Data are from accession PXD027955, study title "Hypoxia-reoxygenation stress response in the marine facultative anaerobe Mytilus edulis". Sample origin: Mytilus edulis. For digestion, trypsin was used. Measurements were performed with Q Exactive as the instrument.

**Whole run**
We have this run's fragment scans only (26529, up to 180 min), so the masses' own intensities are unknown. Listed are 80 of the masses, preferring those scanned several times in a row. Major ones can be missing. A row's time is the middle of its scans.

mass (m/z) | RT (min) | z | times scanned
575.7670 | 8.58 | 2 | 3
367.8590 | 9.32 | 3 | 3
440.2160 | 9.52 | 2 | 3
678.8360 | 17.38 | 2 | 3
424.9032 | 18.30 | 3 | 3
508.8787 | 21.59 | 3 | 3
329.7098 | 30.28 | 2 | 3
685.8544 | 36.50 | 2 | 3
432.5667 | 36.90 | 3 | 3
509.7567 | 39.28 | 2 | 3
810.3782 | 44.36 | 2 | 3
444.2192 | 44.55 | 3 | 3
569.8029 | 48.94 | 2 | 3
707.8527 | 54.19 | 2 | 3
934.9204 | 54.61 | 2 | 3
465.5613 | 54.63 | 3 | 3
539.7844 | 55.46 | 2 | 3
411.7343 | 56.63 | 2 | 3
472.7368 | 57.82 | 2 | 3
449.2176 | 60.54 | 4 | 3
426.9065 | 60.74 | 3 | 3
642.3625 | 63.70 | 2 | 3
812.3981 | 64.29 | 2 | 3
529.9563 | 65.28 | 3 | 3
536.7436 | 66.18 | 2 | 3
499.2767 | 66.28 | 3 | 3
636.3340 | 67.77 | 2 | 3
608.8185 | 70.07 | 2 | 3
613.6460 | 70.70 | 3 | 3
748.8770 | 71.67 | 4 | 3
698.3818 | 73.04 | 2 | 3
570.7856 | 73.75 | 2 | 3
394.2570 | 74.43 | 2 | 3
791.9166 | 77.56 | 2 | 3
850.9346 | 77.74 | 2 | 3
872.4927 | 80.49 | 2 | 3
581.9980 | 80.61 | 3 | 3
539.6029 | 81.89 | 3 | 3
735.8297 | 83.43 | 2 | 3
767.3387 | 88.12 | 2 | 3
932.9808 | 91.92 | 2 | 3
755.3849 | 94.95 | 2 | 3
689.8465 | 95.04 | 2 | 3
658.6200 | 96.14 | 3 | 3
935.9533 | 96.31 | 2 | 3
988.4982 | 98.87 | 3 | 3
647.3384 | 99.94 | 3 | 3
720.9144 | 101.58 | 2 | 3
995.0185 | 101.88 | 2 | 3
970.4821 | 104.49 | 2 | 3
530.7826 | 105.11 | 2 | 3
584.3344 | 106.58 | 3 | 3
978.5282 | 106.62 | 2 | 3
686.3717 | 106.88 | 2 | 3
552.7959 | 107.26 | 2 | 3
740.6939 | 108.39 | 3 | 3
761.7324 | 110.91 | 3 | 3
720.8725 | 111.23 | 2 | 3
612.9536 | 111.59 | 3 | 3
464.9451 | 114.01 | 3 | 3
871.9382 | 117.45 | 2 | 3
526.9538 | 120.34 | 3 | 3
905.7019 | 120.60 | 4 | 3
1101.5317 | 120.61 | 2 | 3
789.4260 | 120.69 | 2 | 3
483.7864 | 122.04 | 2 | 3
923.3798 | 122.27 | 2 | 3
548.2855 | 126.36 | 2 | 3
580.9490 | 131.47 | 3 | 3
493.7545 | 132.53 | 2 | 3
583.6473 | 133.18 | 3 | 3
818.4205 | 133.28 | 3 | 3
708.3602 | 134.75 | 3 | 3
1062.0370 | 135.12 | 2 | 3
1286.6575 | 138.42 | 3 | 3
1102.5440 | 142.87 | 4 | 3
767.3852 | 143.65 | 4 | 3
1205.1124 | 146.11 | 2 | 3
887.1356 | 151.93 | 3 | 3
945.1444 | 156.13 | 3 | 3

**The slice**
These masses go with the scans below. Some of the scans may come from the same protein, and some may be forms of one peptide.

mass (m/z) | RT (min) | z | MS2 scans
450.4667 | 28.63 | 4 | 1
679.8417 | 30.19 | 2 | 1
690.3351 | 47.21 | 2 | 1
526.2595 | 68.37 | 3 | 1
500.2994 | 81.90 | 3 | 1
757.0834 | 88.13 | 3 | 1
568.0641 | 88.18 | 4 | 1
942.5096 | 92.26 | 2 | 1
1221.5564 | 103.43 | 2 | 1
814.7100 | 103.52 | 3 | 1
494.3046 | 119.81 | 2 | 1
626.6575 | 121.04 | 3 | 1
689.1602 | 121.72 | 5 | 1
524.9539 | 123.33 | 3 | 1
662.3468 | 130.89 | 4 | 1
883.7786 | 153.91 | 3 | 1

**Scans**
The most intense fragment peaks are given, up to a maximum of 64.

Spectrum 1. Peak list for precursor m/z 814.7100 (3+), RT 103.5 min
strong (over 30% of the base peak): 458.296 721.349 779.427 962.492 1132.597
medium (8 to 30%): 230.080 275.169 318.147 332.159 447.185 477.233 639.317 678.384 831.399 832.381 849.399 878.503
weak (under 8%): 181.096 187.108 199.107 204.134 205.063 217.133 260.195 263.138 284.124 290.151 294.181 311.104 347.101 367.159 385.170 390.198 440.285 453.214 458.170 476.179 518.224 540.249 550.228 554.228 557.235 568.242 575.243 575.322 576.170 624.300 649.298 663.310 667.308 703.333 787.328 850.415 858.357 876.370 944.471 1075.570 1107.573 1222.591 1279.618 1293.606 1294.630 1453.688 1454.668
Possible sequences:
1. VDC[Carbamidomethyl]TVETALC[Carbamidomethyl]ADNDVTGYPTIK (prob. 99%)
Peak assignments: 260.195 y2; 458.296 y4; 678.384 y6; 779.427 y7; 878.503 y8; 1107.573 y10; 1222.591 y11; 1453.688 y13; 476.179 b4; 575.243 b5; 876.370 b8; 440.285 y4-H2O; 458.170 b4-H2O; 557.235 b5-H2O; 787.328 b7-H2O; 858.357 b8-H2O; 187.108 a2; 318.147 int(GYP); 347.101 int(C[Carbamidomethyl]AD)

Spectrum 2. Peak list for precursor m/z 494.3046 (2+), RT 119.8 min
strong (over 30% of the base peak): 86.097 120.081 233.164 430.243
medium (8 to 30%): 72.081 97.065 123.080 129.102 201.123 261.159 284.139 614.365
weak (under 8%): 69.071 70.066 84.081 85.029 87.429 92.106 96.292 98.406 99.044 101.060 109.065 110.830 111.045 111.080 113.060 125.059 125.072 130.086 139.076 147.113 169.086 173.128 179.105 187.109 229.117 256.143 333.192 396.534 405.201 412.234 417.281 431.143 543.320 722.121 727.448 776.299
Possible sequences:
1. LFLALPWK (prob. 99%)
Peak assignments: 147.113 y1; 333.192 y2; 430.243 y3; 614.365 y5; 727.448 y6; 261.159 b2; 129.102 y1-H2O; 130.086 y1-NH3; 412.234 y3-H2O; 233.164 a2; 256.143 int(PW-CO); 284.139 int(PW); 70.066 immonium P; 84.081 immonium K-NH3; 86.097 immonium L/I; 120.081 immonium F

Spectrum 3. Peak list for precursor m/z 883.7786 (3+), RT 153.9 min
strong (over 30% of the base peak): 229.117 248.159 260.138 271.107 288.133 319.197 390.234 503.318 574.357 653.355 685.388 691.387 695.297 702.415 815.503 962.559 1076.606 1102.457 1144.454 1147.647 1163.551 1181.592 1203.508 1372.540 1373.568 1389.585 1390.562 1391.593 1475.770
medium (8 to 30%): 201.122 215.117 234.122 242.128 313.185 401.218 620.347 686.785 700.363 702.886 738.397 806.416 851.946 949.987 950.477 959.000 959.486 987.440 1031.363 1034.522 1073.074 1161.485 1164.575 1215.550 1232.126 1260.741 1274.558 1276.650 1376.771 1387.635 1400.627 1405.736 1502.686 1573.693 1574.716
Possible sequences:
1. WTGDDDDRSLIDLANFLQAIAATK (prob. 99%)
Peak assignments: 248.159 y2; 319.197 y3; 390.234 y4; 503.318 y5; 574.357 y6; 702.415 y7; 815.503 y8; 962.559 y9; 1076.606 y10; 1147.647 y11; 1260.741 y12; 1181.592 y22²⁺; 1232.126 y23²⁺; 288.133 b2; 1161.485 b10; 1274.558 b11; 1389.585 b12; 695.297 b12²⁺; 1502.686 b13; 1573.693 b14; 685.388 y7-NH3; 1031.363 b9-NH3; 1144.454 b10-NH3; 1372.540 b12-NH3; 686.785 b12-NH3²⁺; 260.138 a2; 201.122 int(SL); 229.117 int(ID); 313.185 int(LQA)

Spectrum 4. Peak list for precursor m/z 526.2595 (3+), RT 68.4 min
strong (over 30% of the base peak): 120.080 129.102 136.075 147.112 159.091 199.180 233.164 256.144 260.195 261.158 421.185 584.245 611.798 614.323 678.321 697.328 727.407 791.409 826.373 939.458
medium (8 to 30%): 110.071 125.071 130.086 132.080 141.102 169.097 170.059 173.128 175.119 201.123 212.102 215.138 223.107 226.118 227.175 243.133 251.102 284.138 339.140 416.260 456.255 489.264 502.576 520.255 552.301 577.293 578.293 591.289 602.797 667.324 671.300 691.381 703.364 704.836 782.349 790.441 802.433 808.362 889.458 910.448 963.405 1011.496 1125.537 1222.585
Possible sequences:
1. APWPNTKDDYELK (prob. 99%)
Peak assignments: 147.112 y1; 260.195 y2; 552.301 y4; 782.349 y6; 1011.496 y8; 1125.537 y9; 1222.585 y10; 611.798 y10²⁺; 704.836 y11²⁺; 502.576 y12³⁺; 169.097 b2; 667.324 b6; 910.448 b8; 129.102 y1-H2O; 130.086 y1-NH3; 602.797 y10-H2O²⁺; 141.102 a2; 520.255 parent-H2O³⁺; 671.300 int(PNTKDD); 136.075 immonium Y; 159.091 immonium W

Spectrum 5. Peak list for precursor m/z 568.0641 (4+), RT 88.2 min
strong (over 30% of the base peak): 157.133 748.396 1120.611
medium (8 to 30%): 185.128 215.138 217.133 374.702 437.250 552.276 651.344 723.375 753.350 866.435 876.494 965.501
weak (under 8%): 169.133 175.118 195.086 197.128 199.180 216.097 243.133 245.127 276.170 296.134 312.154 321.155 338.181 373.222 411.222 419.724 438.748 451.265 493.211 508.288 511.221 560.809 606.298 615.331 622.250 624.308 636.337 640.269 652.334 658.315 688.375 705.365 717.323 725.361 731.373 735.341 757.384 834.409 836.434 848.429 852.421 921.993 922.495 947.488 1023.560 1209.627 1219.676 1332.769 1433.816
Possible sequences:
1. AILESQGHTLVPFKPVDVYR (prob. 99%)
Peak assignments: 175.118 y1; 338.181 y2; 437.250 y3; 552.276 y4; 651.344 y5; 748.396 y6; 374.702 y6²⁺; 876.494 y7; 438.748 y7²⁺; 1023.560 y8; 1120.611 y9; 560.809 y9²⁺; 1219.676 y10; 1332.769 y11; 1433.816 y12; 921.993 y16²⁺; 185.128 b2; 321.155 y2-NH3; 731.373 y6-NH3; 615.331 b12-NH3²⁺; 688.375 b13-H2O²⁺; 157.133 a2; 169.133 int(VP-CO); 195.086 int(GH); 197.128 int(VP); 215.138 int(TL); 216.097 int(SQ); 217.133 int(PF-CO); 243.133 int(LE); 245.127 int(PF); 276.170 int(FK); 296.134 int(GHT); 312.154 int(PVD); 373.222 int(PFK); 411.222 int(PVDV); 451.265 int(HTLV); 922.495 y16²⁺ isotope

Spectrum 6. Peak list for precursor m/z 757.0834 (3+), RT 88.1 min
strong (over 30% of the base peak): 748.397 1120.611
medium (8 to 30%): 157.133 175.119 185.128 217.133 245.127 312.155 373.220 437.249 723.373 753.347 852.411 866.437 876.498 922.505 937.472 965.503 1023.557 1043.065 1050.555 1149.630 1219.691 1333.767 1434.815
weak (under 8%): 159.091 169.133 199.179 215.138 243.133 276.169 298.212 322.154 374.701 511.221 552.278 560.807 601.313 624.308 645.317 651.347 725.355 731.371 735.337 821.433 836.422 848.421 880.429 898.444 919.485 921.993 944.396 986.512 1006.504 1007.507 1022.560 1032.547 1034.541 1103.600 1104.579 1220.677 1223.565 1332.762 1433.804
Same neutral mass as scan 5, at another charge and at about the same time. The peaks in common include that scan's y7, y8, y9, y9²⁺, y10, y11, y12 and y16²⁺.
Possible sequences:
1. AILESQGHTLVPFKPVDVYR (prob. 99%)
Peak assignments: 175.119 y1; 437.249 y3; 552.278 y4; 651.347 y5; 748.397 y6; 374.701 y6²⁺; 876.498 y7; 1023.557 y8; 1120.611 y9; 560.807 y9²⁺; 1219.691 y10; 1332.762 y11; 1433.804 y12; 921.993 y16²⁺; 986.512 y17²⁺; 1043.065 y18²⁺; 185.128 b2; 298.212 b3; 836.422 b8; 937.472 b9; 1050.555 b10; 1149.630 b11; 731.371 y6-NH3; 1034.541 y18-NH3²⁺; 1032.547 b10-H2O; 157.133 a2; 1022.560 a10; 215.138 int(TL); 217.133 int(PF-CO); 243.133 int(LE); 245.127 int(PF); 276.169 int(FK); 312.155 int(PVD); 373.220 int(PFK); 1333.767 y11 isotope; 1434.815 y12 isotope

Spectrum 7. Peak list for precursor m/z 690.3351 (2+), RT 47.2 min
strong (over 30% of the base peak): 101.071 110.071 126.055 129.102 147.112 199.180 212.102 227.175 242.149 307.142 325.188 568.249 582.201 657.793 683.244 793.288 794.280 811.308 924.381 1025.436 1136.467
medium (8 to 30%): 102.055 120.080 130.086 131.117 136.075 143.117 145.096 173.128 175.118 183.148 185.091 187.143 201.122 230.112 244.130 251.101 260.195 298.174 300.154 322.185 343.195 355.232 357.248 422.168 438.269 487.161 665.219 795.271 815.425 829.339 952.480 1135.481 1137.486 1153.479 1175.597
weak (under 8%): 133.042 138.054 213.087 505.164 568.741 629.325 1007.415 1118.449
Possible sequences:
1. ILQTIQTC[Carbamidomethyl]DC[Carbamidomethyl]K (prob. 99%)
Peak assignments: 147.112 y1; 307.142 y2; 422.168 y3; 582.201 y4; 683.244 y5; 811.308 y6; 924.381 y7; 1025.436 y8; 1153.479 y9; 227.175 b2; 355.232 b3; 129.102 y1-H2O; 130.086 y1-NH3; 793.288 y6-H2O; 794.280 y6-NH3; 1007.415 y8-H2O; 1135.481 y9-H2O; 1136.467 y9-NH3; 568.249 y9-H2O²⁺; 568.741 y9-NH3²⁺; 438.269 b4-H2O; 199.180 a2; 212.102 int(QT-H2O); 230.112 int(QT); 242.149 int(LQ); 325.188 int(LQT-H2O); 343.195 int(LQT); 101.071 immonium Q; 133.042 immonium C(cam)

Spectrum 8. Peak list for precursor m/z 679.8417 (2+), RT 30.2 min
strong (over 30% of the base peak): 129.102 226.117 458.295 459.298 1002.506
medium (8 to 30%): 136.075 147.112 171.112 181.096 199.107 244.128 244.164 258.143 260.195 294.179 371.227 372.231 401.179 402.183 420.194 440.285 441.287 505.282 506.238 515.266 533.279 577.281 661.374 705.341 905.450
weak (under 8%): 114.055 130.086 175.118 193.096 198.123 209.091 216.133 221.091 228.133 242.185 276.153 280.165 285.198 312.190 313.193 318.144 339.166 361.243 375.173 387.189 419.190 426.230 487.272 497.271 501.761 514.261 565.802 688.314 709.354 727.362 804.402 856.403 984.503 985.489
Possible sequences:
1. [Acetyl]-ADKPTVQATEEK (prob. 99%)
Peak assignments: 147.112 y1; 276.153 y2; 506.238 y4; 577.281 y5; 705.341 y6; 804.402 y7; 905.450 y8; 1002.506 y9; 501.761 y9²⁺; 565.802 y10²⁺; 114.055 b1; 129.102 y1-H2O; 130.086 y1-NH3; 258.143 y2-H2O; 387.189 y3-H2O; 688.314 y6-NH3; 984.503 y9-H2O; 985.489 y9-NH3; 339.166 b3-H2O; 426.230 int(PTVQ); 497.271 int(PTVQA)

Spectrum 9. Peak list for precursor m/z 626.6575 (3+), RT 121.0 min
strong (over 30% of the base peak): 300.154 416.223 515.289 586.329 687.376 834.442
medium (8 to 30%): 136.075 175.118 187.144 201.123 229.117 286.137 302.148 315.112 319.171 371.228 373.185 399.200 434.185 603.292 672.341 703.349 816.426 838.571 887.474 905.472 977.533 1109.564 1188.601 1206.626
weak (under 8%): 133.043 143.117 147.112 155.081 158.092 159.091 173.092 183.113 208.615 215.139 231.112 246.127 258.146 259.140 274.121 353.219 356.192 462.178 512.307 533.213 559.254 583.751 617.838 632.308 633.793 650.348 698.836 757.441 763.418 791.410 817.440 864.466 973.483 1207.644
Possible sequences:
1. LDAVIC[Carbamidomethyl]PGFAFTAVPSGR (prob. 99%)
Peak assignments: 175.118 y1; 319.171 y3; 416.223 y4; 208.615 y4²⁺; 515.289 y5; 258.146 y5²⁺; 586.329 y6; 687.376 y7; 834.442 y8; 905.472 y9; 1109.564 y11; 1206.626 y12; 229.117 b2; 300.154 b3; 512.307 b5; 672.341 b6; 973.483 b9; 158.092 y1-NH3; 302.148 y3-NH3; 399.200 y4-NH3; 816.426 y8-H2O; 887.474 y9-H2O; 1188.601 y12-H2O; 201.123 a2; 155.081 int(PG); 173.092 int(TA); 246.127 int(IC[Carbamidomethyl]-CO); 274.121 int(IC[Carbamidomethyl]); 286.137 int(DAV); 315.112 int(C[Carbamidomethyl]PG); 373.185 int(PGFA); 462.178 int(C[Carbamidomethyl]PGF); 133.043 immonium C(cam)

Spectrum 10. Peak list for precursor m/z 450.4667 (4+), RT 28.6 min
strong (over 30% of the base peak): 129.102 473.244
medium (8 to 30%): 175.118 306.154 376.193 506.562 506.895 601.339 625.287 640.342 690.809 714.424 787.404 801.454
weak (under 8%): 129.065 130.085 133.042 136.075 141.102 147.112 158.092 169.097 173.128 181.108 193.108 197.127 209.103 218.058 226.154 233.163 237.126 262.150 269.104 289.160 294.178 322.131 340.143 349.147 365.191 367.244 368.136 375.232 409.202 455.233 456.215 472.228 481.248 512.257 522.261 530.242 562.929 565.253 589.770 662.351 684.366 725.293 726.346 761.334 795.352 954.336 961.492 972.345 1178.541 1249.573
Possible sequences:
1. IPAHMAGC[Carbamidomethyl]C[Carbamidomethyl]SLKPSGGR (prob. 99%)
Peak assignments: 175.118 y1; 289.160 y3; 376.193 y4; 473.244 y5; 237.126 y5²⁺; 601.339 y6; 714.424 y7; 801.454 y8; 961.492 y9; 481.248 y9²⁺; 1178.541 y11; 589.770 y11²⁺; 1249.573 y12; 625.287 y12²⁺; 690.809 y13²⁺; 506.562 y14³⁺; 530.242 y15³⁺; 158.092 y1-NH3; 455.233 y5-H2O; 456.215 y5-NH3; 129.065 int(AG); 141.102 int(PA-CO); 169.097 int(PA); 181.108 int(AH-CO); 209.103 int(AH); 218.058 int(GC[Carbamidomethyl]); 226.154 int(KP); 269.104 int(HM); 306.154 int(PAH); 340.143 int(AHM); 565.253 int(PAHMAG); 133.042 immonium C(cam); 506.895 y14³⁺ isotope

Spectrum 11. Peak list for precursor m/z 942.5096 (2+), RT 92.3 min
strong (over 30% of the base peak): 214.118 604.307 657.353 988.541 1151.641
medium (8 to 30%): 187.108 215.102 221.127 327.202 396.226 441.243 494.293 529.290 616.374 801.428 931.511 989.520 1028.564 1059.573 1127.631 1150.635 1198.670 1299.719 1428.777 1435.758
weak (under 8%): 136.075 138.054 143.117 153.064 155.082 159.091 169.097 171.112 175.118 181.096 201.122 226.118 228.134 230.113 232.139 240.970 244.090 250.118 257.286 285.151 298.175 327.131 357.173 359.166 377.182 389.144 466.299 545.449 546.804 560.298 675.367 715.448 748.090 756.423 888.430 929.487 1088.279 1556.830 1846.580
Possible sequences:
1. DVIGAGATAVVQGAIC[Carbamidomethyl]KPR isolated at M+1 (prob. 90%)
Peak assignments: 175.118 y1; 560.298 y4; 801.428 y7; 929.487 y8; 1028.564 y9; 1127.631 y10; 1198.670 y11; 1299.719 y12; 215.102 b2; 187.108 a2

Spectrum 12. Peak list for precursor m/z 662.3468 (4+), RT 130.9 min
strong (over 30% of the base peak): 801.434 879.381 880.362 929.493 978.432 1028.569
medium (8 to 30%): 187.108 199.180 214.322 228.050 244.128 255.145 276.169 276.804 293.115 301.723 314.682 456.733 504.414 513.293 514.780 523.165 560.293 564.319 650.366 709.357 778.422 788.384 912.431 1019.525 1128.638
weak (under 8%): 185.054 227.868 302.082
Possible sequences:
1. DDYELKDVIGAGATAVVQGAIC[Carbamidomethyl]KPR (prob. 90%)
Peak assignments: 560.293 y4; 801.434 y7; 929.493 y8; 1028.569 y9; 514.780 y9²⁺; 564.319 y10²⁺; 650.366 y12²⁺; 778.422 y16²⁺; 523.165 b4; 879.381 b7; 978.432 b8; 255.145 y2-NH3; 456.733 y8-NH3²⁺; 244.128 int(KD)

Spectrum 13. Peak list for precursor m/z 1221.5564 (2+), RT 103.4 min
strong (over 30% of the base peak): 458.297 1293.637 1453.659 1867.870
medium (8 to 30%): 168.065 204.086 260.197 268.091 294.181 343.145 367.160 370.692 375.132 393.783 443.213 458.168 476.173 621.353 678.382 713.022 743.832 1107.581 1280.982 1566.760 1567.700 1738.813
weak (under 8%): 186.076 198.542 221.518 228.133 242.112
Same neutral mass as scan 1, in a different charge state and at about the same time. The peaks in common include scan 1's b4, y2, y4, y6, y10 and y13.
Possible sequences:
1. VDC[Carbamidomethyl]TVETALC[Carbamidomethyl]ADNDVTGYPTIK (prob. 99%)
Peak assignments: 260.197 y2; 458.297 y4; 621.353 y5; 678.382 y6; 1107.581 y10; 1293.637 y12; 1453.659 y13; 1566.760 y14; 1738.813 y16; 1867.870 y17; 375.132 b3; 476.173 b4; 458.168 b4-H2O

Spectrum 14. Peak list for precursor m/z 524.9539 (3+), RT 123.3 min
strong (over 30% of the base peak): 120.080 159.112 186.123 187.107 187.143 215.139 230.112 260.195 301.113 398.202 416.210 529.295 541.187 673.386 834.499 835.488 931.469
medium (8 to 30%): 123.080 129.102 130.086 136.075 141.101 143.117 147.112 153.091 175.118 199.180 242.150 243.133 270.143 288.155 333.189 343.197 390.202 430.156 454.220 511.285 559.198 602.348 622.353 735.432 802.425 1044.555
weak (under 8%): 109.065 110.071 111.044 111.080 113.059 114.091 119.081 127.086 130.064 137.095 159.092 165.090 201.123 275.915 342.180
Possible sequences:
1. SVTQIIEEANDIIK (prob. 99%)
Peak assignments: 147.112 y1; 260.195 y2; 187.143 y3²⁺; 602.348 y5; 673.386 y6; 802.425 y7; 931.469 y8; 1044.555 y9; 187.107 b2; 288.155 b3; 416.210 b4; 529.295 b5; 129.102 y1-H2O; 130.086 y1-NH3; 270.143 b3-H2O; 398.202 b4-H2O; 511.285 b5-H2O; 159.112 a2; 201.123 int(VT); 215.139 int(IE-CO); 230.112 int(TQ); 242.150 int(QI); 243.133 int(IE); 301.113 int(AND); 343.197 int(TQI); 430.156 int(EAND)

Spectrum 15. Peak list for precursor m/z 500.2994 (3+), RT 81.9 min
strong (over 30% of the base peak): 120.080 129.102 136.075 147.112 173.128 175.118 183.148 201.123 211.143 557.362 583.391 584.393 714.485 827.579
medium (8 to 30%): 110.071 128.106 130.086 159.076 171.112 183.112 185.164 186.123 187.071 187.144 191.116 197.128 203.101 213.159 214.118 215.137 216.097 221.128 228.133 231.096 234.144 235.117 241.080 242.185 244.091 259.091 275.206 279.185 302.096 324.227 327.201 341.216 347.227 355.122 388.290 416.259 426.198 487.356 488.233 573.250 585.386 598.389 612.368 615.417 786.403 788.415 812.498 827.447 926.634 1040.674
Possible sequences:
1. VTEENVLVQVLKK (prob. 99%)
Peak assignments: 147.112 y1; 275.206 y2; 388.290 y3; 487.356 y4; 615.417 y5; 714.485 y6; 926.634 y8; 1040.674 y9; 201.123 b2; 573.250 b5; 129.102 y1-H2O; 130.086 y1-NH3; 598.389 y5-NH3; 183.112 b2-H2O; 173.128 a2; 327.201 int(NVL); 341.216 int(LVQ)

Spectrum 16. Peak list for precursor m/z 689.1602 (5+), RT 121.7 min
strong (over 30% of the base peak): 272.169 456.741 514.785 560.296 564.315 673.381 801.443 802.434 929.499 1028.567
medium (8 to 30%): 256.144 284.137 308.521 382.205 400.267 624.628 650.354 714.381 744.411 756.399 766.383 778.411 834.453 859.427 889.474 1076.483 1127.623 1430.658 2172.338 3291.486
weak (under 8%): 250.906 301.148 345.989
Possible sequences:
1. APWPNTKDDYELKDVIGAGATAVVQGAIC[Carbamidomethyl]KPR isolated at M+1 (prob. 90%)
Peak assignments: 272.169 y2; 400.267 y3; 560.296 y4; 673.381 y5; 744.411 y6; 801.443 y7; 929.499 y8; 1028.567 y9; 514.785 y9²⁺; 1127.623 y10; 564.315 y10²⁺; 650.354 y12²⁺; 714.381 y14²⁺; 778.411 y16²⁺; 1430.658 b12; 456.741 y8-NH3²⁺; 256.144 int(PW-CO); 284.137 int(PW); 301.148 int(AGAT)

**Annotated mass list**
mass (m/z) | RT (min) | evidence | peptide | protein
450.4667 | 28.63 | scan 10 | IPAHMAGC[Carbamidomethyl]C[Carbamidomethyl]SLKPSGGR | fatty acid amide hydrolase (A0A8S3QD09)
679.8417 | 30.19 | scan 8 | [Acetyl]-ADKPTVQATEEK | non-specific serine/threonine protein kinase (A0A8S3V6C4)
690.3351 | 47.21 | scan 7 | ILQTIQTC[Carbamidomethyl]DC[Carbamidomethyl]K | Glutamyl-tRNA(Gln) amidotransferase subunit B, mitochondrial (A0A8S3UUA2)
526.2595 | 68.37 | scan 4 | APWPNTKDDYELK | non-specific serine/threonine protein kinase (A0A8S3V6C4)
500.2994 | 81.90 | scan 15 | VTEENVLVQVLKK | fatty acid amide hydrolase (A0A8S3QD09)
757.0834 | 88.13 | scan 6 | AILESQGHTLVPFKPVDVYR | fatty acid amide hydrolase (A0A8S3QD09)
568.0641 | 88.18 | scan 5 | AILESQGHTLVPFKPVDVYR | fatty acid amide hydrolase (A0A8S3QD09)
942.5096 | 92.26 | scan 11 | DVIGAGATAVVQGAIC[Carbamidomethyl]KPR isolated at M+1 | non-specific serine/threonine protein kinase (A0A8S3V6C4)
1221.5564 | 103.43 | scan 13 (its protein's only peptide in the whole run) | VDC[Carbamidomethyl]TVETALC[Carbamidomethyl]ADNDVTGYPTIK | TXNDC5 (A0A8S3UY61) (rests on one peptide)
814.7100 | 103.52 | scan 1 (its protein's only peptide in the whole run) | VDC[Carbamidomethyl]TVETALC[Carbamidomethyl]ADNDVTGYPTIK | TXNDC5 (A0A8S3UY61) (rests on one peptide)
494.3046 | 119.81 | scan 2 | LFLALPWK | Flavin-containing monooxygenase (A0A8S3UDA5)
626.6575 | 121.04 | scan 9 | LDAVIC[Carbamidomethyl]PGFAFTAVPSGR | fatty acid amide hydrolase (A0A8S3QD09)
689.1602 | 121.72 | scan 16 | APWPNTKDDYELKDVIGAGATAVVQGAIC[Carbamidomethyl]KPR isolated at M+1 | non-specific serine/threonine protein kinase (A0A8S3V6C4)
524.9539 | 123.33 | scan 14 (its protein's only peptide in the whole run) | SVTQIIEEANDIIK | von Willebrand factor A domain-containing protein 5A (A0A8S3PY41) (rests on one peptide)
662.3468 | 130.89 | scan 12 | DDYELKDVIGAGATAVVQGAIC[Carbamidomethyl]KPR | non-specific serine/threonine protein kinase (A0A8S3V6C4)
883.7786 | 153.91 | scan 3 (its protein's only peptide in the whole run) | WTGDDDDRSLIDLANFLQAIAATK | Mitochondrial import inner membrane translocase subunit TIM50 (A0A8S3V7C5) (rests on one peptide)

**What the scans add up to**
- Scans 4, 8, 11, 12 and 16: 5 peptides of non-specific serine/threonine protein kinase (MEDL_63647, A0A8S3V6C4). These scans cover residues 2-45 of its 421 residues.
- Scans 5, 6, 9, 10 and 15: 4 peptides of fatty acid amide hydrolase (MEDL_8387, A0A8S3QD09). These scans cover residues 118-130, 198-214, 317-336 and 435-452 of its 548 residues.